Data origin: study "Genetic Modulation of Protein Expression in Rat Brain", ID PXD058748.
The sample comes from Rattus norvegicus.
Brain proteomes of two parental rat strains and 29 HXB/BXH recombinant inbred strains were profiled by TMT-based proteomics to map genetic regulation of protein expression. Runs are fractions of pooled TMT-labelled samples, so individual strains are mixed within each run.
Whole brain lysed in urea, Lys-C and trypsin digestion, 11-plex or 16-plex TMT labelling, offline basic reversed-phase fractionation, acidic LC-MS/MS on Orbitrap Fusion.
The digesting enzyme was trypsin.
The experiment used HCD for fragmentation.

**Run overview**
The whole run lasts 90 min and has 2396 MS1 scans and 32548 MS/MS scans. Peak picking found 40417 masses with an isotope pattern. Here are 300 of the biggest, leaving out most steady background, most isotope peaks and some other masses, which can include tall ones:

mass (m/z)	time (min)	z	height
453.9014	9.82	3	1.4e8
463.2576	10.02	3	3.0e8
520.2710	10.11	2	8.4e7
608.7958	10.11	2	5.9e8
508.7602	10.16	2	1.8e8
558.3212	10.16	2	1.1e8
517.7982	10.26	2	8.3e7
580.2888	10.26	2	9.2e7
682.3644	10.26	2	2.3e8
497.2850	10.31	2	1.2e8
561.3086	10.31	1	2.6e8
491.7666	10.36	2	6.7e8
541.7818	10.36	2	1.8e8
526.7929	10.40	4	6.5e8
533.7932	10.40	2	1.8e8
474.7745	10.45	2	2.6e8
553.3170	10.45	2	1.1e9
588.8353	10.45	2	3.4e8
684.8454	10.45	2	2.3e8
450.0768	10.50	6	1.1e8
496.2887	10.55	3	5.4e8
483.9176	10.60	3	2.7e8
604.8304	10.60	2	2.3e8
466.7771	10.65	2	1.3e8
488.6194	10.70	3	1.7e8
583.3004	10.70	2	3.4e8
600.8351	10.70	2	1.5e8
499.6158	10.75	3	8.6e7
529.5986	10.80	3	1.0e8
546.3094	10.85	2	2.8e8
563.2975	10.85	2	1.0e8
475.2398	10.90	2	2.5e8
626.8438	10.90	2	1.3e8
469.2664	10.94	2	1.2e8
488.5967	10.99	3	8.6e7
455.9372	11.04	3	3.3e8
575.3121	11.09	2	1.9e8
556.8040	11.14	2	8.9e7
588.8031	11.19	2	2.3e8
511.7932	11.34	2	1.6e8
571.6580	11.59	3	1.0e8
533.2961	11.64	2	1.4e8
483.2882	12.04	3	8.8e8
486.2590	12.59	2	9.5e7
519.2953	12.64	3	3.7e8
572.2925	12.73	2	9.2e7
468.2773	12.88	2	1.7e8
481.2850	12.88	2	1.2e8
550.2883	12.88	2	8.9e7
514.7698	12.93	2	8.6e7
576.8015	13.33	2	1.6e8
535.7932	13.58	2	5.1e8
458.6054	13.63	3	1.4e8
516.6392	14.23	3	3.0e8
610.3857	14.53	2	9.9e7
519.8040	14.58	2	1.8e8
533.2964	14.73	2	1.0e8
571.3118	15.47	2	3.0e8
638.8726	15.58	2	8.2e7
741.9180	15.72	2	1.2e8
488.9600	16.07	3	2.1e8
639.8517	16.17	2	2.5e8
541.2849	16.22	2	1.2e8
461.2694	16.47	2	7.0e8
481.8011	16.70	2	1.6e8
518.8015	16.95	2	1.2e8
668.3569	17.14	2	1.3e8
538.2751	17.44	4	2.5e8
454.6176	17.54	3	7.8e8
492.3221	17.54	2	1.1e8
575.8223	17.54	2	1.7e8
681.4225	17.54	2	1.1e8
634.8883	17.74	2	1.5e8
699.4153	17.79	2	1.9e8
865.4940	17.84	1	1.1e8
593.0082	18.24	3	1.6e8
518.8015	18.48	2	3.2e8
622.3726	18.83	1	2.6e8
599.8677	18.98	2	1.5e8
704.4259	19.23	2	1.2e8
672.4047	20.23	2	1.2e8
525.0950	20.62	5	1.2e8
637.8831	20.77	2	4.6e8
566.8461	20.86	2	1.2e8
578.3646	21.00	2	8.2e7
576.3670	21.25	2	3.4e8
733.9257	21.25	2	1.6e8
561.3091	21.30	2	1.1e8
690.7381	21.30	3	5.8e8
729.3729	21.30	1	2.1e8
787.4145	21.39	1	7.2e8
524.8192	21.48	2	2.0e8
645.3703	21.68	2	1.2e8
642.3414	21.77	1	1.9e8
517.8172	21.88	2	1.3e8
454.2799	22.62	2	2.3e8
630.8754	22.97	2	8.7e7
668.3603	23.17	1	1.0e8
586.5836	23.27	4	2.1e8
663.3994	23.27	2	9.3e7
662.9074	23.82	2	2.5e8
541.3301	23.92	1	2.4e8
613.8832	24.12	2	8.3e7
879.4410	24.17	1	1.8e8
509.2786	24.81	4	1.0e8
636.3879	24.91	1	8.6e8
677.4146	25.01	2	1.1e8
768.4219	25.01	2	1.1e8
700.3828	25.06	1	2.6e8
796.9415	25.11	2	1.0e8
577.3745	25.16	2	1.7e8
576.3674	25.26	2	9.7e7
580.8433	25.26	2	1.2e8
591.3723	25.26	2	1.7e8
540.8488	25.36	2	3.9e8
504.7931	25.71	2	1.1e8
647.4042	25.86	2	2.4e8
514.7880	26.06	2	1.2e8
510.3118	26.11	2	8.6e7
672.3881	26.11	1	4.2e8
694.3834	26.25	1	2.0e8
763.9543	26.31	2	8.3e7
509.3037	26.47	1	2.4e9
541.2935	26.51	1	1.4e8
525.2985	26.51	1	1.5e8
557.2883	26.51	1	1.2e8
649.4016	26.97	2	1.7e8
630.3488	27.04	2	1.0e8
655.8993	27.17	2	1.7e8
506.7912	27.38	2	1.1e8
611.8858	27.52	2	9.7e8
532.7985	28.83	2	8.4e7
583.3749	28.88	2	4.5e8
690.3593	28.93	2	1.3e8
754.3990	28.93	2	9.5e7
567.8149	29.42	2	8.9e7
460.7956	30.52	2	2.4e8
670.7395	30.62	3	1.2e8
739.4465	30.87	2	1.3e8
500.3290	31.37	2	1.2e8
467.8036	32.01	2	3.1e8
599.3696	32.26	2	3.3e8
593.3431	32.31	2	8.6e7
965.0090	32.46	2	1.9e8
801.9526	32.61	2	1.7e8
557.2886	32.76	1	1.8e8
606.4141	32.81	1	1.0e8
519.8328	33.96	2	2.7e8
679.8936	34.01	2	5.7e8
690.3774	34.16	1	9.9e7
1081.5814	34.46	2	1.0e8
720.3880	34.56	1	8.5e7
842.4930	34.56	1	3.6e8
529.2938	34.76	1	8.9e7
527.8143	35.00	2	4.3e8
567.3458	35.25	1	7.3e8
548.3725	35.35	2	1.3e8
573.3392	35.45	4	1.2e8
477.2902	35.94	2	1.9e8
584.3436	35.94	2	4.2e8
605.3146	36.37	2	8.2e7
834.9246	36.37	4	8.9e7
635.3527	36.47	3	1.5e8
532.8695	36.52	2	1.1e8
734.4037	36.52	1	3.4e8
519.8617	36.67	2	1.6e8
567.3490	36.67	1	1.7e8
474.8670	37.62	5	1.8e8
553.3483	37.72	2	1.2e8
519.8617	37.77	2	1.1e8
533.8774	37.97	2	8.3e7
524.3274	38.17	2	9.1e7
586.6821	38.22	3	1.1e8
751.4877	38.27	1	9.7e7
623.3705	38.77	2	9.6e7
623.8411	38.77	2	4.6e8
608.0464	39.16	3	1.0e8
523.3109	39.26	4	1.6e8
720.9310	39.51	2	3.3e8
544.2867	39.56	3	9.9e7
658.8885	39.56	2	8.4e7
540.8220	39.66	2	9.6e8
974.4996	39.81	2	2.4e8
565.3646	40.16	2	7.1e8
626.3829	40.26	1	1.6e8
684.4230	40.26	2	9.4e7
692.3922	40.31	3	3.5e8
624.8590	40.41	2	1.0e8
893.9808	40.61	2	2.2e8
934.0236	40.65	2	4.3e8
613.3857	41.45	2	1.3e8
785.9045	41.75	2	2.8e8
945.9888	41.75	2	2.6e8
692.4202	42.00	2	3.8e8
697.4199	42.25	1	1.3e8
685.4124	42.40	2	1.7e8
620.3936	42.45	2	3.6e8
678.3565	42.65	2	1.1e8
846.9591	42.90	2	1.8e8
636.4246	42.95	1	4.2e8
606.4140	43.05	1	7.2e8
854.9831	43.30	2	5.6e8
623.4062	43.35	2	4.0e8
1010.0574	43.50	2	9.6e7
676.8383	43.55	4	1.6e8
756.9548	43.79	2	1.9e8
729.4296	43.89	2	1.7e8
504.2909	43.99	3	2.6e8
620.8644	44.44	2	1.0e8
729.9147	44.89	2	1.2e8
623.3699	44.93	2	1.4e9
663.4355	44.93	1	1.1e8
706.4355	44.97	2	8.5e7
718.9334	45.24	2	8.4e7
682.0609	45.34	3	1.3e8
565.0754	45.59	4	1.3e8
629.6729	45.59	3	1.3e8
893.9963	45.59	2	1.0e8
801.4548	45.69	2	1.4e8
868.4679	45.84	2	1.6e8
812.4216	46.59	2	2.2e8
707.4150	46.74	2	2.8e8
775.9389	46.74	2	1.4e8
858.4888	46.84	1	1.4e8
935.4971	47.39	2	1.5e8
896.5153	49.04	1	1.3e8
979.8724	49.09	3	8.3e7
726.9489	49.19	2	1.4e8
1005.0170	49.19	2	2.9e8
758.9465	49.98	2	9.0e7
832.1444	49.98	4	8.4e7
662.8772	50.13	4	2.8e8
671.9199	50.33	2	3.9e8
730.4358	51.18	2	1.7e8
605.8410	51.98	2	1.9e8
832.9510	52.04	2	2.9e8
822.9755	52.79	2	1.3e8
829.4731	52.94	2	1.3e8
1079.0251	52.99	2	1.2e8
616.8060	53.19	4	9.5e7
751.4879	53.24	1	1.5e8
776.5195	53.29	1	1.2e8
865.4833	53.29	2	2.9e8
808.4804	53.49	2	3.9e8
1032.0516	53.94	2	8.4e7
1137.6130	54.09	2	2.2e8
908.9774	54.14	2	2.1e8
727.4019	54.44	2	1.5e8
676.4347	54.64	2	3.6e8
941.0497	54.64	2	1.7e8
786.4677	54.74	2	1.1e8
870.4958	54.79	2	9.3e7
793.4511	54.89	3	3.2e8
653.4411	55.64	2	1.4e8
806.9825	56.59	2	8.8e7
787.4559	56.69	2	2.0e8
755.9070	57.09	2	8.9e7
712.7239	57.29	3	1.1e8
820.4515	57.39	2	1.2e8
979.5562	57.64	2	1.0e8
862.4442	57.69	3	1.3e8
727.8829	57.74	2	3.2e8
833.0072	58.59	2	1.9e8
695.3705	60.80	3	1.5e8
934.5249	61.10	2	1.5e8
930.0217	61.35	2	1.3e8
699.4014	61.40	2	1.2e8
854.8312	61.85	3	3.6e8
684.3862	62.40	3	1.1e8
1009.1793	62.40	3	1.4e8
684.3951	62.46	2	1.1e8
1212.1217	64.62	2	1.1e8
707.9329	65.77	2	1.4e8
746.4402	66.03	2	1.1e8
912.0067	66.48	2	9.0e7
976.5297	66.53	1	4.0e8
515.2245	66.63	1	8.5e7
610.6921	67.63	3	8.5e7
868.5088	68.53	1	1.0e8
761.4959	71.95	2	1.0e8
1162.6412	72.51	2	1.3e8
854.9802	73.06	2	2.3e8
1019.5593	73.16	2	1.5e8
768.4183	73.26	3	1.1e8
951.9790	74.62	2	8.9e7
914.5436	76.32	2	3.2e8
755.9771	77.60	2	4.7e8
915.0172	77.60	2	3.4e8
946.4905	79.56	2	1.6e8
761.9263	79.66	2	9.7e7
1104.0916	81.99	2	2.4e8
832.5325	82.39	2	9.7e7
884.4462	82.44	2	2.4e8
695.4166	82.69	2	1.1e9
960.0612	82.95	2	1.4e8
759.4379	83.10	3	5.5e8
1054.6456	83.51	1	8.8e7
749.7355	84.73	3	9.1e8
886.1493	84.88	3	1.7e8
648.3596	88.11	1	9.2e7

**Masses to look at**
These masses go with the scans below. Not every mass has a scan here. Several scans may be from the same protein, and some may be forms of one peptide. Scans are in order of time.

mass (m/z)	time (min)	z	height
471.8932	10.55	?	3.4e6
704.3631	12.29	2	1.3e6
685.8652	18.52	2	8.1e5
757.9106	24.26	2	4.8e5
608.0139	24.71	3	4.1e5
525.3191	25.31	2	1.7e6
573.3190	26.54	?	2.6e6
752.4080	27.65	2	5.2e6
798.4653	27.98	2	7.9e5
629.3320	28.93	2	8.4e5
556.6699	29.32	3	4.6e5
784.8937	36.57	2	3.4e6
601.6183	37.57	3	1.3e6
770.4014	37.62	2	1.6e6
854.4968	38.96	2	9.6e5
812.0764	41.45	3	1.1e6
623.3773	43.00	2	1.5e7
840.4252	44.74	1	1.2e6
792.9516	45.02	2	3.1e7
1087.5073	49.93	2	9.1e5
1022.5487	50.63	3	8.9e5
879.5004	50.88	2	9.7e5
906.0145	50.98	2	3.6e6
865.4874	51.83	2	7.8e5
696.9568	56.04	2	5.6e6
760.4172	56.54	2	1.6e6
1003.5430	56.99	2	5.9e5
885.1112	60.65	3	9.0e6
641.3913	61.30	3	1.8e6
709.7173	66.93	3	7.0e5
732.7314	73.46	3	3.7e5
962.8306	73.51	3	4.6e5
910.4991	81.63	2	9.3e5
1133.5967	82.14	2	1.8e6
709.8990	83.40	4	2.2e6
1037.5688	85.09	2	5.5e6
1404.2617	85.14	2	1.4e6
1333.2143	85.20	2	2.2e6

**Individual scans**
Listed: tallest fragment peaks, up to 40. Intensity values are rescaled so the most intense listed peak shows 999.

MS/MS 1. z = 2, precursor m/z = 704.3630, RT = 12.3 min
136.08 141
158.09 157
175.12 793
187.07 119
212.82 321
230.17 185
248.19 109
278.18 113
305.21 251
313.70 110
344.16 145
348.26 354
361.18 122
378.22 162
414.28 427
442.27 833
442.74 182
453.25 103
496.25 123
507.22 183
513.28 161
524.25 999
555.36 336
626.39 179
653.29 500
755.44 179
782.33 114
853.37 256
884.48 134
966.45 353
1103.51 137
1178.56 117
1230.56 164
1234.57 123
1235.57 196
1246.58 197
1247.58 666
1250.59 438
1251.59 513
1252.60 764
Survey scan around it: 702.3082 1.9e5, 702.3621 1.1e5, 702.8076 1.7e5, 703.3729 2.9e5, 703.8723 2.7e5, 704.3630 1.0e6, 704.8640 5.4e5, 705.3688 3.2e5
Fragment assignments: imm. Y = 136.08; y_1-NH3 = 158.09; y_1 = 175.12; int. GE = 187.07; cleaved tag = 305.21; y_3-NH3 = 344.16; y_3 = 361.18; b_4 2+ = 378.22; a_1 = 414.28; b_1 = 442.27; b_5 2+ = 442.74; y_4-NH3 = 507.22; y_4 = 524.25; b_2 = 555.36; b_3 = 626.39; y_5 = 653.29; b_4 = 755.44; y_6 = 782.33; y_7 = 853.37; b_5 = 884.48; y_8 = 966.45
Top candidate: (tmtpro)-HLAEEYGER
Match probability: 0.99

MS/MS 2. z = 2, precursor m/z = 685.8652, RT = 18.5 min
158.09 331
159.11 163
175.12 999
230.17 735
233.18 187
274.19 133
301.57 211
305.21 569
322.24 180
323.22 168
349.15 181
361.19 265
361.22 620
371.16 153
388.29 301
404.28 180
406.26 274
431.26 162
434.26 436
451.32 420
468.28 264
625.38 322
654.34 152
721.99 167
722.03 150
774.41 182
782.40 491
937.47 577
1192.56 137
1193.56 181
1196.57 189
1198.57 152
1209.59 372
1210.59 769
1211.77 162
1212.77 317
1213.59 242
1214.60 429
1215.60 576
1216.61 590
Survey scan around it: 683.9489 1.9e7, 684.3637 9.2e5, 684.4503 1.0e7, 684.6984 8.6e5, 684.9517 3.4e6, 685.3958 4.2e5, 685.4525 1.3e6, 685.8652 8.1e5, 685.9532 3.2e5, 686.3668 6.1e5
Fragment assignments: y_1-NH3 = 158.09; y_1 = 175.12; y_2 = 274.19; cleaved tag = 305.21; int. YGQ = 349.15; y_3 = 361.22; a_1 = 406.26; b_1 = 434.26; b_3 = 654.34; y_7 = 774.41; b_4 = 782.40; y_8 = 937.47
Top candidate: (tmtpro)-EYGQVESVR
Match probability: 0.99

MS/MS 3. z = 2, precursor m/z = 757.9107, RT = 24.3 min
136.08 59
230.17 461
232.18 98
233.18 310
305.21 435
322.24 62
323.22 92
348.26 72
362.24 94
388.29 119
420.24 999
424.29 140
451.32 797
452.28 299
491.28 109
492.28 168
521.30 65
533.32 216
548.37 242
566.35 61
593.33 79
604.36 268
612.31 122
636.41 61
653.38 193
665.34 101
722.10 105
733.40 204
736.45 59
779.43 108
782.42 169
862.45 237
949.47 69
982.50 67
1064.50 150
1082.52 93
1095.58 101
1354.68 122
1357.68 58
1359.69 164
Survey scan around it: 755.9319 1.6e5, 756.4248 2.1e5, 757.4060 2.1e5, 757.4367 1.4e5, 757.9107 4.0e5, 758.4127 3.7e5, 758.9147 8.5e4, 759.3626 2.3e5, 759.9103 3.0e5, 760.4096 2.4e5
Fragment assignments: cleaved tag = 305.21; b_1 = 420.24; y_1 = 451.32; b_2 = 533.32; y_2 = 566.35; b_3 = 604.36; y_3 = 653.38; b_4 = 733.40; y_4 = 782.42; b_5 = 862.45; b_6 = 949.47; y_6 = 982.50; b_7 = 1064.50; y_7 = 1095.58
Top candidate: (tmtpro)-DLAEESDK(tmtpro)
Match probability: 0.99

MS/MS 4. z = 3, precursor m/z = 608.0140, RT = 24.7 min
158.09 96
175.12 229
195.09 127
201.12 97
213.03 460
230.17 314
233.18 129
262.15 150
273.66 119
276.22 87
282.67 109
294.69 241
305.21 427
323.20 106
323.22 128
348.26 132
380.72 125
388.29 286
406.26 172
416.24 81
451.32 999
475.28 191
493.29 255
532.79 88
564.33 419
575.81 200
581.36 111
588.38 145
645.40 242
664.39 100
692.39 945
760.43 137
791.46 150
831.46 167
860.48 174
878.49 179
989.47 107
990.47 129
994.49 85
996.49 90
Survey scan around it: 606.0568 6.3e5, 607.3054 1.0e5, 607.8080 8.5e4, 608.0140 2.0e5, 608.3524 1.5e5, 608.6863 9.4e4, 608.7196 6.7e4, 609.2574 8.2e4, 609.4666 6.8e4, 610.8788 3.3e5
Fragment assignments: int. GH = 195.09; int. SL = 201.12; y_2 2+ = 294.69; cleaved tag = 305.21; y_3 2+ = 323.20; y_4 2+ = 380.72; b_1 = 406.26; y_5 2+ = 416.24; y_1 = 451.32; b_2-H2O = 475.28; b_2 = 493.29; b_3 = 564.33; y_2 = 588.38; y_3 = 645.40; a_4 = 664.39; b_4 = 692.39; y_4 = 760.43; b_5 = 791.46; y_5 = 831.46; b_6-H2O = 860.48; b_6 = 878.49
Top candidate: (tmtpro)-TSAQVSLADGHK(tmtpro)
Match probability: 0.99

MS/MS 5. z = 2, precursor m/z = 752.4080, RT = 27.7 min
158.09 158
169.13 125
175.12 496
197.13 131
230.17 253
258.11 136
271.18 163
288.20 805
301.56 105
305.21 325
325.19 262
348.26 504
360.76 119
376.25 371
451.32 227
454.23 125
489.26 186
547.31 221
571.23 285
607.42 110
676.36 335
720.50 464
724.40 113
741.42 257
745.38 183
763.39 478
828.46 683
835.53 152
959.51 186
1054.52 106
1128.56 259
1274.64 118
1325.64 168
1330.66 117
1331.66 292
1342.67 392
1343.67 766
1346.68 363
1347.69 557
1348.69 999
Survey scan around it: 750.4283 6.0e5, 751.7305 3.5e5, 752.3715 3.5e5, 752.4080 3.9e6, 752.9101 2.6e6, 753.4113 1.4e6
Fragment assignments: y_1-NH3 = 158.09; int. PV-CO = 169.13; y_1 = 175.12; int. PV = 197.13; int. QE = 258.11; y_2-NH3 = 271.18; y_2 = 288.20; cleaved tag = 305.21; int. PVQ = 325.19; a_1 = 348.26; b_1 = 376.25; int. PVQE = 454.23; b_3 = 547.31; b_4 = 676.36; y_6-NH3 = 724.40; y_6 = 741.42; b_5-H2O = 745.38; b_5 = 763.39; y_7 = 828.46; b_7 = 959.51; y_9-NH3 = 1054.52; y_10 = 1128.56
Top candidate: (tmtpro)-AGNESPVQELR
Match probability: 0.99

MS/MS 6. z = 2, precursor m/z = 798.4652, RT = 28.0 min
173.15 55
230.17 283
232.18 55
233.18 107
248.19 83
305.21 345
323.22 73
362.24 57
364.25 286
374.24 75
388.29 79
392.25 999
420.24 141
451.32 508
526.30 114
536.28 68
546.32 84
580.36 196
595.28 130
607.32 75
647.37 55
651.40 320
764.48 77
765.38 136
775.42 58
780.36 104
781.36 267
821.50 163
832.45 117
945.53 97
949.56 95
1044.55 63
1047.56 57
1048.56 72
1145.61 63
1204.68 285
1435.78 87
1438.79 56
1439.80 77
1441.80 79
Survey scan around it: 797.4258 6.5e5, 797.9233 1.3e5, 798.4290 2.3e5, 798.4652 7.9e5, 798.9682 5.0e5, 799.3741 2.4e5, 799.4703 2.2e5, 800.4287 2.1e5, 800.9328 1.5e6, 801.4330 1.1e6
Fragment assignments: cleaved tag = 305.21; a_1 = 364.25; b_1 = 392.25; y_1 = 451.32; b_3 = 546.32; y_2 = 580.36; b_4 = 647.37; y_3 = 651.40; y_4 = 764.48; b_6 = 775.42; y_5 = 821.50; b_7 = 832.45; b_8 = 945.53; y_7 = 949.56; b_10 = 1145.61; y_10 = 1204.68
Top candidate: (tmtpro)-SPGTGAGLAEK(tmtpro)
Match probability: 0.99

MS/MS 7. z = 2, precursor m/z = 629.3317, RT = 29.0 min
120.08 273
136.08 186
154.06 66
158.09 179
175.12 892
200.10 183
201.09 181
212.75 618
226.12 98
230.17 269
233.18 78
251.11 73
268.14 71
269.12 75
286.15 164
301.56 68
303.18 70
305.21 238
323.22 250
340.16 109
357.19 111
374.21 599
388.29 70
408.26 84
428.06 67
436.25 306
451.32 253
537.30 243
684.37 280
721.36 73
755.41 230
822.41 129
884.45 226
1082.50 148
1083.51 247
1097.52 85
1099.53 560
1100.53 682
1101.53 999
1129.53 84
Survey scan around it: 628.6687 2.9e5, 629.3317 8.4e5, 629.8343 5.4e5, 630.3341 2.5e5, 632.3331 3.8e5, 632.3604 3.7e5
Fragment assignments: imm. F = 120.08; y_1-NH3 = 158.09; y_1 = 175.12; int. AQ = 200.10; int. AE = 201.09; y_2-NH3 = 286.15; y_2 = 303.18; cleaved tag = 305.21; y_3-NH3 = 357.19; y_3 = 374.21; a_1 = 408.26; b_1 = 436.25; b_2 = 537.30; b_3 = 684.37; y_6 = 721.36; b_4 = 755.41; y_7 = 822.41; b_5 = 884.45
Top candidate: (tmtpro)-MTFAEAQR
Match probability: 0.99

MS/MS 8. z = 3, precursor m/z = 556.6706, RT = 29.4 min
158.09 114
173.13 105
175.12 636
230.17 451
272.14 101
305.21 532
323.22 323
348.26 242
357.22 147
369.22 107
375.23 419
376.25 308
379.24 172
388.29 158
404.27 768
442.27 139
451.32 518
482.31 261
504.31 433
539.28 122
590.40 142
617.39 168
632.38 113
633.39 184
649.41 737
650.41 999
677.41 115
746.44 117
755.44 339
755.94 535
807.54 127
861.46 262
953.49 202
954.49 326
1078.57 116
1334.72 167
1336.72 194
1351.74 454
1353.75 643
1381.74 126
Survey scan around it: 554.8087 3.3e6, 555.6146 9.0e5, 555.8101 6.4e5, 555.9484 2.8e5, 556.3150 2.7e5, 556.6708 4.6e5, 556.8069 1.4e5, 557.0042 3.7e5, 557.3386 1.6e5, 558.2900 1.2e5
Fragment assignments: cleaved tag = 305.21; a_1 = 348.26; int. SLR = 357.22; b_1 = 376.25; y_4 2+ = 404.27; y_1 = 451.32; b_2 = 504.31; y_2-NH3 = 590.40; b_3 = 617.39; b_4 = 746.44; y_4 = 807.54; b_5 = 861.46
Top candidate: (tmtpro)-AQIEDSLRK(tmtpro)
Match probability: 0.99

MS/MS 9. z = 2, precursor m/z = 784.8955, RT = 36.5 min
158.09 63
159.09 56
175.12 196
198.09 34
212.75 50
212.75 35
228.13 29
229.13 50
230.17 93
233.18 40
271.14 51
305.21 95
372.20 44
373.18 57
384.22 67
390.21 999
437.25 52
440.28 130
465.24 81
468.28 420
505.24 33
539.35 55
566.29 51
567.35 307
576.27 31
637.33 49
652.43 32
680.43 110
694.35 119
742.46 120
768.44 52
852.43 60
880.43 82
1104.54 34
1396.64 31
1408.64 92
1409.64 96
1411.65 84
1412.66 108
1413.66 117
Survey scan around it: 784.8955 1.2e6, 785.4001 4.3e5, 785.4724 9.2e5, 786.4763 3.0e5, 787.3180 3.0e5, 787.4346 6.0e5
Fragment assignments: y_1-NH3 = 158.09; imm. W = 159.09; y_1 = 175.12; y_2-NH3 = 229.13; cleaved tag = 305.21; y_4-H2O = 372.20; y_4-NH3 = 373.18; y_4 = 390.21; a_1 = 437.25; b_1 = 465.24; y_5 = 505.24; b_2 = 566.29; y_6 = 576.27; b_3 = 637.33; b_4 = 694.35; a_5 = 852.43; b_5 = 880.43; y_11 = 1104.54
Top candidate: (tmtpro)-C(cam)TAGWLADGSAR
Match probability: 0.99

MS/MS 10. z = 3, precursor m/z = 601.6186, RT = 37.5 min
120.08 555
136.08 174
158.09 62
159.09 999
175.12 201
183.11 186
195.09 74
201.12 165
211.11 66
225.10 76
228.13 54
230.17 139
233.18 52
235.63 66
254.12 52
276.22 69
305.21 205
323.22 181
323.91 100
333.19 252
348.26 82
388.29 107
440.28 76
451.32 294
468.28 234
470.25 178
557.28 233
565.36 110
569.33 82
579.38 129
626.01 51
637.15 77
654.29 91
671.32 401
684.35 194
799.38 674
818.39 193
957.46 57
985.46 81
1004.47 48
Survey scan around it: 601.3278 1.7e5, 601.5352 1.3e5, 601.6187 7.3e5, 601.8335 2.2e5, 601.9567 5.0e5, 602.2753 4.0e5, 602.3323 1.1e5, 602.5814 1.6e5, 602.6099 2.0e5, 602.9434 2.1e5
Fragment assignments: imm. F = 120.08; imm. Y = 136.08; y_1-NH3 = 158.09; imm. W = 159.09; y_1 = 175.12; int. HG = 195.09; int. SH = 225.10; y_4 2+ = 235.63; cleaved tag = 305.21; y_3 = 333.19; a_1 = 440.28; b_1 = 468.28; y_4 = 470.25; y_5 = 557.28; b_2 = 569.33; y_6-NH3 = 654.29; y_6 = 671.32; b_3 = 684.35; b_4 = 799.38; y_7 = 818.39; a_5 = 957.46; b_5 = 985.46; y_8 = 1004.47
Top candidate: (tmtpro)-YTDDWFNSHGTR
Match probability: 0.99

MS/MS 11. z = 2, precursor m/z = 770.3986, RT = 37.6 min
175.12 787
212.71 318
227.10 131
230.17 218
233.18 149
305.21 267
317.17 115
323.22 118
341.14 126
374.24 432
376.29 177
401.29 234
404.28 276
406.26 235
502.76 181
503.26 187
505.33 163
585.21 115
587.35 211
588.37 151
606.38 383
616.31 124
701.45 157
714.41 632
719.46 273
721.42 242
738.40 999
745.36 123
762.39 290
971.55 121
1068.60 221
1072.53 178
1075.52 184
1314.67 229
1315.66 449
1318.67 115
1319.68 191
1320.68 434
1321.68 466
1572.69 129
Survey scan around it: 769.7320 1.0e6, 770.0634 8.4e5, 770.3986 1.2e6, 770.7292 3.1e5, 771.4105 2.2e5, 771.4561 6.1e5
Fragment assignments: y_1 = 175.12; cleaved tag = 305.21; a_1 = 376.29; y_3 = 401.29; b_1 = 404.28; y_6-CH4SO = 714.41; p-CH4SO 2+ = 738.40; b_4-NH3 = 745.36; b_4 = 762.39; y_9-CH4SO = 1072.53; b_7-CH4SO = 1075.52
Top candidate: (tmtpro)-VNEDTM(ox)ELIR
Match probability: 0.90

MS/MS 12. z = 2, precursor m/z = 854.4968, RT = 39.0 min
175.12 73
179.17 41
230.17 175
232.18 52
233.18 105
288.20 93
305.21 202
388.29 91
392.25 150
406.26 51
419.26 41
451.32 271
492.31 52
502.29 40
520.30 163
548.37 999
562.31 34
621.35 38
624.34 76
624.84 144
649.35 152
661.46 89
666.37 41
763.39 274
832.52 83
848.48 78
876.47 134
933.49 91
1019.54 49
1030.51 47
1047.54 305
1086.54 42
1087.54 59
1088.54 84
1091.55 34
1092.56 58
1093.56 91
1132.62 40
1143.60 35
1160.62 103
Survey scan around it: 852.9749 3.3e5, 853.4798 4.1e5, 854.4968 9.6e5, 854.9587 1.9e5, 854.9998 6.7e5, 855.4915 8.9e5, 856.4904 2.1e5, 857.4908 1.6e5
Fragment assignments: cleaved tag = 305.21; b_1 = 392.25; y_1 = 451.32; a_2 = 492.31; b_2-H2O = 502.29; b_2 = 520.30; y_2 = 548.37; a_3 = 621.35; b_3 = 649.35; y_3 = 661.46; b_4 = 763.39; y_5 = 832.52; a_5 = 848.48; b_5 = 876.47; b_6 = 933.49; a_7 = 1019.54; b_7-NH3 = 1030.51; b_7 = 1047.54; a_8 = 1132.62; b_8-NH3 = 1143.60; b_8 = 1160.62
Top candidate: (tmtpro)-SQENLGNLPK(tmtpro)
Match probability: 0.99

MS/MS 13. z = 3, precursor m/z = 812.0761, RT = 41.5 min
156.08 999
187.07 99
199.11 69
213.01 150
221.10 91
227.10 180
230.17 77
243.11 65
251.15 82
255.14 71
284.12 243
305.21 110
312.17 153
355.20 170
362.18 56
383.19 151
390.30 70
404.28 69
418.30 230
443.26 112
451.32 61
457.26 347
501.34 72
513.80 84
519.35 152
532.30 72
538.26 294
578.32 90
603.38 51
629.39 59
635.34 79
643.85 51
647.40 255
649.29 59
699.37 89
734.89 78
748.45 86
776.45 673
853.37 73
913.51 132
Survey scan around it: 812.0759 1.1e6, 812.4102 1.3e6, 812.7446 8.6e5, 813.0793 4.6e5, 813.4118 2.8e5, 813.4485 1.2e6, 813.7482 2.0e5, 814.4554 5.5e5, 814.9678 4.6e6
Fragment assignments: y_1 = 156.08; int. GE = 187.07; int. EP-CO = 199.11; int. EP = 227.10; int. NQ = 243.11; int. HL = 251.15; y_2 = 255.14; int. PEG = 284.12; cleaved tag = 305.21; y_3 = 312.17; int. PEGV = 383.19; a_1 = 390.30; b_1 = 418.30; b_5 2+ = 457.26; b_2-H2O = 501.34; b_6 2+ = 513.80; b_2 = 519.35; y_5 = 538.26; b_7 2+ = 578.32; b_3-H2O = 629.39; b_8 2+ = 635.34; b_3 = 647.40; y_6-H2O = 649.29; b_9 2+ = 699.37; b_10 2+ = 734.89; a_4 = 748.45; b_4 = 776.45; y_8 = 853.37; b_5 = 913.51
Top candidate: (tmtpro)-LTQEHLENQALGEEPEGVH
Match probability: 0.99

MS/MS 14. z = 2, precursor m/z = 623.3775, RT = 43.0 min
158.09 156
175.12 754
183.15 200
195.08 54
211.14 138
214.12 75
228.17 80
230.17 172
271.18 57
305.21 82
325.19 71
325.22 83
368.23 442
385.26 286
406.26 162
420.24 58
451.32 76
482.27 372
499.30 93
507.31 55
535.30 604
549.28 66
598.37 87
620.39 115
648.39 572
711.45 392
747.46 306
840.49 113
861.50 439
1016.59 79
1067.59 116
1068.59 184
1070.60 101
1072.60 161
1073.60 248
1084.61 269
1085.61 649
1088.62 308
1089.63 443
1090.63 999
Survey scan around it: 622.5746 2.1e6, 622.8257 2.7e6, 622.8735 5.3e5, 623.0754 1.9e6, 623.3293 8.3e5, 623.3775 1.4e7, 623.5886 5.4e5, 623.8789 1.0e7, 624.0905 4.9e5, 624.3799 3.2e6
Fragment assignments: y_1-NH3 = 158.09; y_1 = 175.12; int. PL-CO = 183.15; int. PL = 211.14; int. VN = 214.12; y_2-NH3 = 271.18; cleaved tag = 305.21; int. NPL = 325.19; y_3-NH3 = 368.23; y_3 = 385.26; b_1 = 406.26; y_4-NH3 = 482.27; y_4 = 499.30; a_2 = 507.31; b_2 = 535.30; y_5 = 598.37; a_3 = 620.39; b_3 = 648.39; y_6 = 711.45; b_4 = 747.46; y_7 = 840.49; b_5 = 861.50
Top candidate: (tmtpro)-TEIVNPLR
Match probability: 0.99

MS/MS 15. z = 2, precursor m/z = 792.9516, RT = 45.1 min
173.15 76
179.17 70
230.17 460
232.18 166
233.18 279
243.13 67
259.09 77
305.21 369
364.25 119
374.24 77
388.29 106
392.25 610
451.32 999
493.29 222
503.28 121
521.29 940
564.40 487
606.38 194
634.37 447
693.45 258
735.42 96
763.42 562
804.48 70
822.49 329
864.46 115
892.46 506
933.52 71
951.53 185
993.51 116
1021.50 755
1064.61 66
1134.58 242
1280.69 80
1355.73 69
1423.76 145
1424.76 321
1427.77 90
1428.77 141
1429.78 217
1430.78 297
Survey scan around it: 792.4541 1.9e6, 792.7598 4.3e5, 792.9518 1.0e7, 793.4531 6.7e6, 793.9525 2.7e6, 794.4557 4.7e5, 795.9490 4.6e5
Fragment assignments: int. EL = 243.13; int. EE = 259.09; cleaved tag = 305.21; a_1 = 364.25; b_1 = 392.25; y_1 = 451.32; a_2 = 493.29; b_2-H2O = 503.28; b_2 = 521.29; y_2 = 564.40; a_3 = 606.38; b_3 = 634.37; y_3 = 693.45; a_4 = 735.42; b_4 = 763.42; y_4-H2O = 804.48; y_4 = 822.49; a_5 = 864.46; b_5 = 892.46; y_5-H2O = 933.52; y_5 = 951.53; a_6 = 993.51; b_6 = 1021.50; y_6 = 1064.61; b_7 = 1134.58
Top candidate: (tmtpro)-SELEEELK(tmtpro)
Match probability: 0.70
Also possible: (tmtpro)-SEIEEELK(tmtpro) (confidence 0.30)
These differ only by I and L, which have the same mass.

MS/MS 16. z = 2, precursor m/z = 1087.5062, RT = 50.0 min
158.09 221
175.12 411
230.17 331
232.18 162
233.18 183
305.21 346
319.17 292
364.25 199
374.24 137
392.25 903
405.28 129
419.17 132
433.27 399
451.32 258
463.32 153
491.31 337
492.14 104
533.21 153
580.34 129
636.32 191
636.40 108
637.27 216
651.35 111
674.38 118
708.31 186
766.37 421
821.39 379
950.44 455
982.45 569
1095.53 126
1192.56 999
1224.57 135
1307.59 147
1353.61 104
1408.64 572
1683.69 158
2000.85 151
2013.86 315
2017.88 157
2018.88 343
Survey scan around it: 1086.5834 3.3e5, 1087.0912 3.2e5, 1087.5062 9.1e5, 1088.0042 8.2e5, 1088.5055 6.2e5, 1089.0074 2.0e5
Fragment assignments: y_1-NH3 = 158.09; y_1 = 175.12; cleaved tag = 305.21; a_1 = 364.25; b_1 = 392.25; y_3-NH3 = 419.17; a_2 = 463.32; b_2 = 491.31; int. C(cam)DTD = 492.14; y_4-NH3 = 533.21; y_5 = 637.27; b_3 = 651.35; y_6 = 708.31; b_4 = 766.37; y_7 = 821.39; y_8 = 950.44; b_6 = 982.45; b_7 = 1095.53; y_10 = 1192.56; b_8 = 1224.57; y_11 = 1307.59; b_9 = 1353.61; y_12 = 1408.64; y_14 = 1683.69
Top candidate: (tmtpro)-SVC(cam)DTDIEELASNC(cam)TR
Match probability: 0.99

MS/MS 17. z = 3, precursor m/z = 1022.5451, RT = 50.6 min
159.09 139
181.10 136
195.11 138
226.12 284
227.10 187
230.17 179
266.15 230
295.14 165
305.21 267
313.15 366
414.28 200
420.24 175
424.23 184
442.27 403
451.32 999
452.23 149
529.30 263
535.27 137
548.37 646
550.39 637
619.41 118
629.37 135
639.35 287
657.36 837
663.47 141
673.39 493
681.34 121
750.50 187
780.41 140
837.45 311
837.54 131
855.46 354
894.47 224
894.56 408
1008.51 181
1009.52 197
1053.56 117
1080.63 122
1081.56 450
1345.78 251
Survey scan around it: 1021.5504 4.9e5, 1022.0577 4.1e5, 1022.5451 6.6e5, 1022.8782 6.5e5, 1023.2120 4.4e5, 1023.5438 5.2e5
Fragment assignments: imm. W = 159.09; int. PP = 195.11; int. QP = 226.12; int. PE = 227.10; int. PPA = 266.15; int. SQP-H2O = 295.14; cleaved tag = 305.21; int. SQP = 313.15; a_1 = 414.28; b_1 = 442.27; y_1 = 451.32; int. PPAW = 452.23; b_2 = 529.30; y_2 = 550.39; a_3 = 629.37; b_3-H2O = 639.35; b_3 = 657.36; y_3 = 663.47; y_10 2+ = 673.39; y_4 = 750.50; b_5-H2O = 837.45; y_5 = 837.54; b_5 = 855.46; y_6 = 894.56; a_7 = 1053.56; y_7 = 1080.63; b_7 = 1081.56; y_10 = 1345.78
Top candidate: (tmtpro)-HSQPTPEPQSPTEPPAWGSSIVK(tmtpro)
Match probability: 0.99
Probable second peptide in the scan: (tmtpro)-DSSSVVEWTQAPK(tmtpro), charge 2, m/z 1021.55; its peaks: y_2 = 548.37; y_3 = 619.41; b_4 = 681.34; b_5 = 780.41; b_7 = 1008.51

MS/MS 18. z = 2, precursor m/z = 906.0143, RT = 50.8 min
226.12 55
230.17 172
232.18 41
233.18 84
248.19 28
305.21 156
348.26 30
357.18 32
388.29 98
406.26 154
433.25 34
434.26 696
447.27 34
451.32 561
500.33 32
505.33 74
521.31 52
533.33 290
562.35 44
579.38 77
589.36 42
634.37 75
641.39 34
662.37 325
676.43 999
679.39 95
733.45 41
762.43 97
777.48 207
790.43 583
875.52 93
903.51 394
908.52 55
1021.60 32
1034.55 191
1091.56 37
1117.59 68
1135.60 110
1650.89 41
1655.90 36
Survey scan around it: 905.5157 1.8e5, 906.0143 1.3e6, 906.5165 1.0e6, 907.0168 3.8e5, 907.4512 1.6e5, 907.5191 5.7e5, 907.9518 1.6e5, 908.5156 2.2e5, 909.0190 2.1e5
Fragment assignments: int. PQ = 226.12; cleaved tag = 305.21; int. VEQ = 357.18; a_1 = 406.26; b_1 = 434.26; y_1 = 451.32; a_2 = 505.33; b_2 = 533.33; y_2-NH3 = 562.35; y_2 = 579.38; a_3 = 634.37; b_3 = 662.37; y_3 = 676.43; a_4 = 762.43; y_4 = 777.48; b_4 = 790.43; a_5 = 875.52; b_5 = 903.51; y_5 = 908.52; y_6 = 1021.60; b_6 = 1034.55; b_7-H2O = 1117.59; b_7 = 1135.60
Top candidate: (tmtpro)-EVEQLMTPQK(tmtpro)
Match probability: 0.99

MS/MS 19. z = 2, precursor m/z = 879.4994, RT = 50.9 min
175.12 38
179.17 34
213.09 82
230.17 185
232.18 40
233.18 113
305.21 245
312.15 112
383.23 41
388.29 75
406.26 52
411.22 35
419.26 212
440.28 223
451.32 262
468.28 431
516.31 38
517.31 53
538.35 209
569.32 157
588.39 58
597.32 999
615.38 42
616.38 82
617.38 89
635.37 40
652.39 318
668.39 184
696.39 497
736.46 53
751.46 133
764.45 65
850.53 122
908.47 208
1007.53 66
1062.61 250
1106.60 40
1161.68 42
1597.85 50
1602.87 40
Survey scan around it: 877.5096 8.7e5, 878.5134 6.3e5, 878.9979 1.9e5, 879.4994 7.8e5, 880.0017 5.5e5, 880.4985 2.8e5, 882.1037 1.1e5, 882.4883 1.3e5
Fragment assignments: int. PD = 213.09; cleaved tag = 305.21; int. VPD = 312.15; int. VPDV = 411.22; a_1 = 440.28; y_1 = 451.32; b_1 = 468.28; y_2 = 538.35; a_2 = 569.32; b_2 = 597.32; y_3-NH3 = 635.37; y_3 = 652.39; a_3 = 668.39; b_3 = 696.39; y_4 = 751.46; y_5 = 850.53; b_5 = 908.47; b_6 = 1007.53; y_7 = 1062.61; b_7 = 1106.60; y_8 = 1161.68
Top candidate: (tmtpro)-YEVPDVVNSK(tmtpro)
Match probability: 0.99

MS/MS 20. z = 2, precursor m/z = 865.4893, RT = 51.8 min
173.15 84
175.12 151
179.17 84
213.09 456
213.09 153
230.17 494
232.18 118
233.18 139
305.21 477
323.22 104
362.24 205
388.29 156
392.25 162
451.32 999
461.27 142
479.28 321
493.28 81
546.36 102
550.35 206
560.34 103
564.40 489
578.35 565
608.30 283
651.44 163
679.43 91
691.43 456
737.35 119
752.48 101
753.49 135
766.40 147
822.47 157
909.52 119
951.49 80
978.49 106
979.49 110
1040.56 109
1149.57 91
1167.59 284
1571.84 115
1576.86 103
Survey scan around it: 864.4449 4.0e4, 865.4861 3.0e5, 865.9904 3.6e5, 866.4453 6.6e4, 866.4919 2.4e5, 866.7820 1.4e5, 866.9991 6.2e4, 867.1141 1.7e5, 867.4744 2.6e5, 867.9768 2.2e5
Fragment assignments: cleaved tag = 305.21; b_1 = 362.24; y_1 = 451.32; b_2 = 493.28; y_2 = 564.40; b_3 = 608.30; y_3 = 651.44; b_4 = 737.35; y_4 = 752.48; b_6 = 978.49; b_6 iso1 = 979.49
Top candidate: (tmtpro)-GMDEQLTSLK(tmtpro)
Match probability: 0.99

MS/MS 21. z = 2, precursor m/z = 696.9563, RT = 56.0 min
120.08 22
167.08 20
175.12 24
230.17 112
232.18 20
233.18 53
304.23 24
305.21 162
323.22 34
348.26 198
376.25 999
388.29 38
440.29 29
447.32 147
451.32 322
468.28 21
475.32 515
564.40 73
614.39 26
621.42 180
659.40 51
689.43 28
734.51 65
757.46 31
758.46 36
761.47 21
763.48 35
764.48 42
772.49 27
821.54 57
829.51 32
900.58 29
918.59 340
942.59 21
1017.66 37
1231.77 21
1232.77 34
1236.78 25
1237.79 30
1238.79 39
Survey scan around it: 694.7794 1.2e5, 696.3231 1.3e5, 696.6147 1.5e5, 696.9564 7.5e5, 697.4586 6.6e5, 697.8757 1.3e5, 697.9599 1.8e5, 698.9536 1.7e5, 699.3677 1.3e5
Fragment assignments: cleaved tag = 305.21; a_2 = 447.32; y_1 = 451.32; int. PSLGI = 468.28; b_2 = 475.32; y_2 = 564.40; y_3 = 621.42; b_4 = 659.40; y_4 = 734.51; b_5 = 772.49; y_5 = 821.54; b_6 = 829.51; y_6-H2O = 900.58; y_6 = 918.59; b_7 = 942.59
Top candidate: (tmtpro)-GIPSLGIK(tmtpro)
Match probability: 0.99

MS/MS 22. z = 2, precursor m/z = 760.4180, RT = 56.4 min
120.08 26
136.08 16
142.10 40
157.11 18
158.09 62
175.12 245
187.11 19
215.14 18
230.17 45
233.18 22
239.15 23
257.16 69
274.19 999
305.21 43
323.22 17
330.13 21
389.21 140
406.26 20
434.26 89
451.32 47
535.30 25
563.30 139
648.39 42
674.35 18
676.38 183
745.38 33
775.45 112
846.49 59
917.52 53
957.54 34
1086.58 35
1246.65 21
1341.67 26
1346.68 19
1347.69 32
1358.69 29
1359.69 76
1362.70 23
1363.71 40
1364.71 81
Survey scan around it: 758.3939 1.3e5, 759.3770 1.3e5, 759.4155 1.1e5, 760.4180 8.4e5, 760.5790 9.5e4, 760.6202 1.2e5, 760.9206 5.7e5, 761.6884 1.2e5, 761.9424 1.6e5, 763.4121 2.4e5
Fragment assignments: y_1-H2O = 157.11; y_1-NH3 = 158.09; y_1 = 175.12; y_2-NH3 = 257.16; y_2 = 274.19; cleaved tag = 305.21; int. VDD = 330.13; y_3 = 389.21; a_1 = 406.26; b_1 = 434.26; a_2 = 535.30; b_2 = 563.30; a_3 = 648.39; y_6 = 674.35; b_3 = 676.38; y_7 = 745.38; b_4 = 775.45; b_5 = 846.49; b_6 = 917.52; y_9 = 957.54; y_10 = 1086.58; b_9 = 1246.65
Top candidate: (tmtpro)-EELVAAVDDVR
Match probability: 0.99

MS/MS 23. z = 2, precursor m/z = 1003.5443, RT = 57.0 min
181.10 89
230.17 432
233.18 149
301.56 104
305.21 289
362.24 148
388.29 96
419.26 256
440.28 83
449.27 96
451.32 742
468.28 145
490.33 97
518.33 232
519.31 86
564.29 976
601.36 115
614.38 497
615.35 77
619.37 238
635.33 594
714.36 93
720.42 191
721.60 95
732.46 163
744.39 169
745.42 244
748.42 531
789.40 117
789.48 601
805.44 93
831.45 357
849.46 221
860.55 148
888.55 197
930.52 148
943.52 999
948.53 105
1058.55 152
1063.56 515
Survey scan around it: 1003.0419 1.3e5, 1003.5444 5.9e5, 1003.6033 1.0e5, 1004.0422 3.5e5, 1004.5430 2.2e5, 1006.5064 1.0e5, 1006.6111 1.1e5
Fragment assignments: cleaved tag = 305.21; b_1 = 362.24; b_2 = 449.27; y_1 = 451.32; b_3 = 564.29; y_2 = 614.38; b_4 = 635.33; a_5 = 720.42; y_3 = 745.42; b_5 = 748.42; b_6-H2O = 831.45; b_6 = 849.46; b_7-H2O = 930.52; y_5 = 943.52; b_7 = 948.53; y_6 = 1058.55; b_8 = 1063.56
Top candidate: (tmtpro)-GSDALTVDPTMYK(tmtpro)
Match probability: 0.99

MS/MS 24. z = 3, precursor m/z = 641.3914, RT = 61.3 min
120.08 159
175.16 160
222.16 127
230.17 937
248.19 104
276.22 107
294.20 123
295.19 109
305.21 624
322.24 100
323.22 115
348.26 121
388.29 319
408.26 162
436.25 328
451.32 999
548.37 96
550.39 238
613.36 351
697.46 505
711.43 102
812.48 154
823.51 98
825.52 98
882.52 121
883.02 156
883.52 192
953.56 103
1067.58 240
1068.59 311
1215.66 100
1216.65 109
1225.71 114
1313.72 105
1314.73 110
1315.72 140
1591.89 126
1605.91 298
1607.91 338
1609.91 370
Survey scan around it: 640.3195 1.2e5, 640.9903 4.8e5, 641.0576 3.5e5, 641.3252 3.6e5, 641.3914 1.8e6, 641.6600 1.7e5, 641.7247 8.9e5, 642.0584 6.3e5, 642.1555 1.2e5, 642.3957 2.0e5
Fragment assignments: imm. F = 120.08; cleaved tag = 305.21; a_1 = 408.26; b_1 = 436.25; y_1 = 451.32; y_2 = 550.39; b_5 2+ = 613.36; y_3 = 697.46; y_4 = 812.48; b_5 = 1225.71
Top candidate: (tmtpro)-MK(tmtpro)LEDFVK(tmtpro)
Match probability: 0.99

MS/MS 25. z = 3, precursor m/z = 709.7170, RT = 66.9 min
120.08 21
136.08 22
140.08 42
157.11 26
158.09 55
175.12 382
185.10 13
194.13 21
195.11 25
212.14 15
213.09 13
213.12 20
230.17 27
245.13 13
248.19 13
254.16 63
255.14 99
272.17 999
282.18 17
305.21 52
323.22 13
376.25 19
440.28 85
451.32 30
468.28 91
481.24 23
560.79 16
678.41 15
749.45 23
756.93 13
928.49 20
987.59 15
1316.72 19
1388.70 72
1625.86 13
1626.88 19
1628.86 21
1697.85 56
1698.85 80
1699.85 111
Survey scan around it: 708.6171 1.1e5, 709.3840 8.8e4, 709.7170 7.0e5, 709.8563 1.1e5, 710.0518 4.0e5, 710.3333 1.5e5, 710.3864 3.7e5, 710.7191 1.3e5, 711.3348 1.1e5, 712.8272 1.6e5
Fragment assignments: imm. F = 120.08; imm. Y = 136.08; y_1-H2O = 157.11; y_1-NH3 = 158.09; y_1 = 175.12; int. PD = 213.09; int. PF = 245.13; y_2-H2O = 254.16; y_2-NH3 = 255.14; y_2 = 272.17; int. PLA = 282.18; cleaved tag = 305.21; a_1 = 440.28; b_1 = 468.28; b_3 = 678.41; b_4 = 749.45; b_10 2+ = 756.93; b_13 2+ = 928.49; b_6-NH3 = 987.59; b_11-NH3 = 1626.88
Top candidate: (tmtpro)-YPLAVRPFYTMPDPR
Match probability: 0.90

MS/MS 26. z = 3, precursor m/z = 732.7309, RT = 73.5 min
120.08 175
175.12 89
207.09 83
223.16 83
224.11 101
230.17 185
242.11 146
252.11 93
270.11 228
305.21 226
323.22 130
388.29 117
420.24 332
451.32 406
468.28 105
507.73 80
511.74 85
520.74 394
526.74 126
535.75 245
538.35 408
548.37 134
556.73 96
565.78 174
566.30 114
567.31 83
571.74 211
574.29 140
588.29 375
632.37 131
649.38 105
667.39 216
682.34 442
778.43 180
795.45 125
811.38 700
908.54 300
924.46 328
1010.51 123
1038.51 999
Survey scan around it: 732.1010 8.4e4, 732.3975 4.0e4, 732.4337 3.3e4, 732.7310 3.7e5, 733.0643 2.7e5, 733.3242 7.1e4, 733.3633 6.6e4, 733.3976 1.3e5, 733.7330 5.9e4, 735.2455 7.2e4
Fragment assignments: imm. F = 120.08; int. NH-CO = 224.11; int. NH = 252.11; cleaved tag = 305.21; b_1 = 420.24; y_1 = 451.32; y_2 = 538.35; b_2 = 567.31; b_7 2+ = 588.29; y_3-H2O = 649.38; y_3 = 667.39; b_3 = 682.34; y_4-NH3 = 778.43; y_4 = 795.45; b_4 = 811.38; y_5 = 908.54; b_5 = 924.46; a_6 = 1010.51; b_6 = 1038.51
Top candidate: (tmtpro)-DFDELNHILQESK(tmtpro)
Match probability: 0.99

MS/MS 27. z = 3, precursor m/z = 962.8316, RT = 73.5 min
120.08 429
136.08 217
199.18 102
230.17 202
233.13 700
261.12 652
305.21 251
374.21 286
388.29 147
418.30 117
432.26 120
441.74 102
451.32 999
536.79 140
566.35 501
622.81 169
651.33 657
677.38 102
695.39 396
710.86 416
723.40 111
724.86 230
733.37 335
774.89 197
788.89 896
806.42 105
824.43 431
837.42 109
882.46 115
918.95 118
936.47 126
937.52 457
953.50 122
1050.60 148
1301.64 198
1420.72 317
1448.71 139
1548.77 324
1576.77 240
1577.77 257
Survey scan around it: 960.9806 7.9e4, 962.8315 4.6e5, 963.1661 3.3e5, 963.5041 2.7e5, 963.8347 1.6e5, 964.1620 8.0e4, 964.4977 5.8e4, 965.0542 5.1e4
Fragment assignments: imm. F = 120.08; imm. Y = 136.08; int. PY-CO = 233.13; int. PY = 261.12; cleaved tag = 305.21; int. PYL = 374.21; b_4 2+ = 441.74; y_1 = 451.32; y_2 = 566.35; b_8 2+ = 622.81; b_9 2+ = 651.33; y_3-H2O = 677.38; y_3 = 695.39; b_10 2+ = 724.86; b_11 2+ = 788.89; y_4-H2O = 806.42; y_4 = 824.43; b_12 2+ = 837.42; b_4 = 882.46; b_13 2+ = 918.95; b_5-NH3 = 936.47; y_5 = 937.52; b_5 = 953.50; y_6 = 1050.60; b_9 = 1301.64; a_10 = 1420.72; b_10 = 1448.71; a_11 = 1548.77; b_11 = 1576.77; b_11 iso1 = 1577.77
Top candidate: (tmtpro)-RYEEAFSGGFQPYLLEEDK(tmtpro)
Match probability: 0.99

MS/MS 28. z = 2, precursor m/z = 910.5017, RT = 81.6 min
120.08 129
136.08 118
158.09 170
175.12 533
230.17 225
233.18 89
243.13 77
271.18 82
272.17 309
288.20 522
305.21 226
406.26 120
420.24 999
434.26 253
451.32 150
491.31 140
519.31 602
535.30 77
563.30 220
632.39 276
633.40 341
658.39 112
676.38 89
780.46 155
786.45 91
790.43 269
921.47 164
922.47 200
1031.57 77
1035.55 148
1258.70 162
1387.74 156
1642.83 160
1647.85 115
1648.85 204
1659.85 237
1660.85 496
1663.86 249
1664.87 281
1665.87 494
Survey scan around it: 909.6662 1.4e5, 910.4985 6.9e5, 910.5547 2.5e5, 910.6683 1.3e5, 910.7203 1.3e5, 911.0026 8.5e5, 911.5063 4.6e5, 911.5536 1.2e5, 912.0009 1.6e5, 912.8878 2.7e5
Fragment assignments: y_1-NH3 = 158.09; y_1 = 175.12; y_2-NH3 = 271.18; y_2 = 288.20; cleaved tag = 305.21; a_1 = 406.26; b_1 = 434.26; a_2 = 535.30; b_2 = 563.30; y_6 = 658.39; b_3 = 676.38; y_7 = 786.45; b_4 = 790.43; b_5 = 921.47
Top candidate: (tmtpro)-EELNMIQGALELR
Match probability: 0.99

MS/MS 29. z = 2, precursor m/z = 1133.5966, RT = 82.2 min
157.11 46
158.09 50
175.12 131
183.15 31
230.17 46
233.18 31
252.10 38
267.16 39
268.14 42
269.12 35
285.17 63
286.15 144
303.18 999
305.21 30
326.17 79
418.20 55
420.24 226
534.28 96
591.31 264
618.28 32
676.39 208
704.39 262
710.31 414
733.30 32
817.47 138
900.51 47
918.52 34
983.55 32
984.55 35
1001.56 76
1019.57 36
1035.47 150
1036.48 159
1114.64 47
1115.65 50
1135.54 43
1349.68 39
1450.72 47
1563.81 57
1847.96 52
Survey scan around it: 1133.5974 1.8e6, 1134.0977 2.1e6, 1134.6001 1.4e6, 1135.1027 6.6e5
Fragment assignments: y_1-H2O = 157.11; y_1-NH3 = 158.09; y_1 = 175.12; y_2-H2O = 285.17; y_2-NH3 = 286.15; y_2 = 303.18; cleaved tag = 305.21; int. PLD = 326.17; y_3 = 418.20; b_1 = 420.24; b_2 = 534.28; b_3 = 591.31; int. PLDYE = 618.28; a_4 = 676.39; b_4 = 704.39; y_5 = 710.31; int. PLDYED = 733.30; b_5 = 817.47; b_6-H2O = 900.51; b_6 = 918.52; b_7-H2O = 1001.56; b_7 = 1019.57; y_8 = 1035.47; y_8 iso1 = 1036.48; b_8-H2O = 1114.64; b_8-H2O iso1 = 1115.65
Top candidate: (tmtpro)-DNGILTTLVPLDYEDQR
Match probability: 0.99

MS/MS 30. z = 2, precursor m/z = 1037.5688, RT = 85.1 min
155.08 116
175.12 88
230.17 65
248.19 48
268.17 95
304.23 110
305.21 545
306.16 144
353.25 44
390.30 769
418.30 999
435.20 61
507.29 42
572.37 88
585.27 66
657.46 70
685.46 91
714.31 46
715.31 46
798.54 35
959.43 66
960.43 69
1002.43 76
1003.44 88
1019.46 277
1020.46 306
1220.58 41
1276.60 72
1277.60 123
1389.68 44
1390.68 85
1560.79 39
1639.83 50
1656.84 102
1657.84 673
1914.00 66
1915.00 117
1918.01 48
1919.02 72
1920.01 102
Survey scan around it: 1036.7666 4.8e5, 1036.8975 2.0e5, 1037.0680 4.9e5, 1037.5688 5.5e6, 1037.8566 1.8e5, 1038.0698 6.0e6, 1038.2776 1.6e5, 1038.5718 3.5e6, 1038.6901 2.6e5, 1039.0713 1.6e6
Fragment assignments: int. PG = 155.08; y_1 = 175.12; int. PGL = 268.17; cleaved tag = 305.21; y_2 = 306.16; a_1 = 390.30; b_1 = 418.30; y_3 = 435.20; b_3 = 572.37; int. PGPFGE = 585.27; a_4 = 657.46; b_4 = 685.46; b_5 = 798.54; y_9-NH3 = 1002.43; y_9-NH3 iso1 = 1003.44; y_9 = 1019.46; y_9 iso1 = 1020.46; y_12 = 1276.60; y_13 = 1389.68; y_16 = 1656.84
Top candidate: (tmtpro)-LPGLIGSIPGPFGEEMR
Match probability: 0.99

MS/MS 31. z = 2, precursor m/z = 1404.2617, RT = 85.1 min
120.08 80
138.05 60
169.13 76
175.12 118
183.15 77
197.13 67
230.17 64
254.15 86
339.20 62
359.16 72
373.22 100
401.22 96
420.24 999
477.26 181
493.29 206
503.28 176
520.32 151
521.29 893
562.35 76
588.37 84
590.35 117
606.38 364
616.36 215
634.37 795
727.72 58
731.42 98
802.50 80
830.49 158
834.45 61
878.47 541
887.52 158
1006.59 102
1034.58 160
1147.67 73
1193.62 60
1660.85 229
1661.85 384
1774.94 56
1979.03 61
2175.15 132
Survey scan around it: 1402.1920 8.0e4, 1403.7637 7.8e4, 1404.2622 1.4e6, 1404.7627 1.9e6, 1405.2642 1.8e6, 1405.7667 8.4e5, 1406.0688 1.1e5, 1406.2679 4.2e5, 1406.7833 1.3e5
Fragment assignments: imm. F = 120.08; int. PV-CO = 169.13; y_1 = 175.12; int. PV = 197.13; int. PVG = 254.15; int. PIQ = 339.20; int. QET = 359.16; int. PVGF = 401.22; b_1 = 420.24; a_2 = 493.29; b_2-H2O = 503.28; y_4 = 520.32; b_2 = 521.29; a_3 = 606.38; b_3-H2O = 616.36; b_3 = 634.37; b_4 = 731.42; a_5 = 802.50; b_5 = 830.49; y_7 = 878.47; b_6 = 887.52; a_7 = 1006.59; b_7 = 1034.58; b_8 = 1147.67; y_10 = 1193.62; y_14 = 1660.85; y_14 iso1 = 1661.85
Top candidate: (tmtpro)-DTLPVGFIPIQETVDTQEVVFR
Match probability: 0.99

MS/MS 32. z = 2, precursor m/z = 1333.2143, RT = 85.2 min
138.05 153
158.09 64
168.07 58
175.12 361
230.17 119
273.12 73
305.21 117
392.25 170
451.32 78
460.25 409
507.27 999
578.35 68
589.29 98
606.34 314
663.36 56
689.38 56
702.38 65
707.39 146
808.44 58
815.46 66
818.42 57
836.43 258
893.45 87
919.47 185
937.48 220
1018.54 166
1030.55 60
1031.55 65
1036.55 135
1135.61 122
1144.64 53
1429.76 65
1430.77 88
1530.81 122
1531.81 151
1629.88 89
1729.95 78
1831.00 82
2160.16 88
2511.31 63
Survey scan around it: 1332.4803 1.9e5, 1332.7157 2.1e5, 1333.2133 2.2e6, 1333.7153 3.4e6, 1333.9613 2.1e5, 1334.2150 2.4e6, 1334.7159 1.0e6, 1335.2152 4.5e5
Fragment assignments: y_1-NH3 = 158.09; y_1 = 175.12; y_2-NH3 = 273.12; cleaved tag = 305.21; b_1 = 392.25; y_4 = 460.25; b_2 = 507.27; a_3 = 578.35; y_5 = 589.29; b_3 = 606.34; b_4-H2O = 689.38; y_6 = 702.38; b_4 = 707.39; a_5 = 808.44; y_7 = 815.46; b_5-H2O = 818.42; b_5 = 836.43; b_6-H2O = 919.47; b_6 = 937.48; b_7-H2O = 1018.54; y_9 = 1030.55; y_9 iso1 = 1031.55; b_7 = 1036.55; b_8 = 1135.61; y_13 = 1429.76; y_13 iso1 = 1430.77; y_14 = 1530.81; y_14 iso1 = 1531.81; y_15 = 1629.88
Top candidate: (tmtpro)-SDVTETVVTGTQLSQLIEGLDR
Match probability: 0.99

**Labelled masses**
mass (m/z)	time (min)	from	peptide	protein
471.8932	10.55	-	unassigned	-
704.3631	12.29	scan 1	(tmtpro)-HLAEEYGER	Wdr44
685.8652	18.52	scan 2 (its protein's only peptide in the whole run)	(tmtpro)-EYGQVESVR	Rbm34 (rests on one peptide)
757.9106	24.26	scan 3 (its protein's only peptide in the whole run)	(tmtpro)-DLAEESDK(tmtpro)	Khnyn (rests on one peptide)
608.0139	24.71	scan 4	(tmtpro)-TSAQVSLADGHK(tmtpro)	Vwa5al1
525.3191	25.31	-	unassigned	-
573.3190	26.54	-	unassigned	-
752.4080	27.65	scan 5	(tmtpro)-AGNESPVQELR	Wdr44
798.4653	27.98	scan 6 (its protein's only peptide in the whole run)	(tmtpro)-SPGTGAGLAEK(tmtpro)	Gjb1 (rests on one peptide)
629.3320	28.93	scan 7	(tmtpro)-MTFAEAQR	Hapln4
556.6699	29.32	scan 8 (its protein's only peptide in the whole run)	(tmtpro)-AQIEDSLRK(tmtpro)	Ccdc124 (rests on one peptide)
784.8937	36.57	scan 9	(tmtpro)-C(cam)TAGWLADGSAR	Hapln4
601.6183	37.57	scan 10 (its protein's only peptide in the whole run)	(tmtpro)-YTDDWFNSHGTR	Pcsk2 (rests on one peptide)
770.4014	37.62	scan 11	(tmtpro)-VNEDTM(ox)ELIR	Slc27a4
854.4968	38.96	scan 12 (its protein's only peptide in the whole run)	(tmtpro)-SQENLGNLPK(tmtpro)	Fam234a (rests on one peptide)
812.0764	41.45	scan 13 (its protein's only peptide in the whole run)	(tmtpro)-LTQEHLENQALGEEPEGVH	Vhl (rests on one peptide)
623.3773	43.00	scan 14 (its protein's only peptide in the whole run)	(tmtpro)-TEIVNPLR	Cyld (rests on one peptide)
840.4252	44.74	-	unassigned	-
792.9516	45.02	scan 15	(tmtpro)-SELEEELK(tmtpro) (I or L uncertain)	Tpm3 (or a close relative)
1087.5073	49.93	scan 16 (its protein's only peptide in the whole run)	(tmtpro)-SVC(cam)DTDIEELASNC(cam)TR	Fbxl4 (rests on one peptide)
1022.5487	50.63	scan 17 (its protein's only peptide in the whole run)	(tmtpro)-HSQPTPEPQSPTEPPAWGSSIVK(tmtpro)	Dennd4c (rests on one peptide)
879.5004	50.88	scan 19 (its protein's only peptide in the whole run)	(tmtpro)-YEVPDVVNSK(tmtpro)	Ganc (rests on one peptide)
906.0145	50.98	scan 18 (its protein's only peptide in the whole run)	(tmtpro)-EVEQLMTPQK(tmtpro)	Faah (rests on one peptide)
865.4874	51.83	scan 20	(tmtpro)-GMDEQLTSLK(tmtpro)	Utrn
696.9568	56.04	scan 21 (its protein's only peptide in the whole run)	(tmtpro)-GIPSLGIK(tmtpro)	Ubxn8 (rests on one peptide)
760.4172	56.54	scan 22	(tmtpro)-EELVAAVDDVR	Ctnna1
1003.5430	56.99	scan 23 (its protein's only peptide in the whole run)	(tmtpro)-GSDALTVDPTMYK(tmtpro)	Glrb (rests on one peptide)
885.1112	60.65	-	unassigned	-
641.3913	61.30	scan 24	(tmtpro)-MK(tmtpro)LEDFVK(tmtpro)	Iqsec1
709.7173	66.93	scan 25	(tmtpro)-YPLAVRPFYTMPDPR	Dars1
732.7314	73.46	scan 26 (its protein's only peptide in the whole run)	(tmtpro)-DFDELNHILQESK(tmtpro)	C5h8orf34 (rests on one peptide)
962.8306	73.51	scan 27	(tmtpro)-RYEEAFSGGFQPYLLEEDK(tmtpro)	Vwa5al1
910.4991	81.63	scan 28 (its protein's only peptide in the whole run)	(tmtpro)-EELNMIQGALELR	Cnnm4 (rests on one peptide)
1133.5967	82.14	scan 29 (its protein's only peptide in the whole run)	(tmtpro)-DNGILTTLVPLDYEDQR	Pcdhgc3 (rests on one peptide)
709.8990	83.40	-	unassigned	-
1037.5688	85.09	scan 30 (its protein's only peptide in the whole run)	(tmtpro)-LPGLIGSIPGPFGEEMR	Asah1 (rests on one peptide)
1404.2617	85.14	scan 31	(tmtpro)-DTLPVGFIPIQETVDTQEVVFR	Mvb12b
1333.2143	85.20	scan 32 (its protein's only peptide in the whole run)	(tmtpro)-SDVTETVVTGTQLSQLIEGLDR	Neo1 (rests on one peptide)

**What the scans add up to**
- Scans 1 and 5: 2 peptides of WD repeat-containing protein 44 (Wdr44, Q9R037). These scans cover residues 36-46 and 436-444 of its 908 residues.
- Scans 4 and 27: 2 peptides of von Willebrand factor A domain-containing protein 5A (Vwa5al1, D4A1U8). These scans cover residues 203-221 and 329-340 of its 915 residues.
- Scans 7 and 9: 2 peptides of Hyaluronan and proteoglycan link protein 4 (Hapln4, A0ABK0LGA2). These scans cover residues 286-293 and 425-436 of its 509 residues.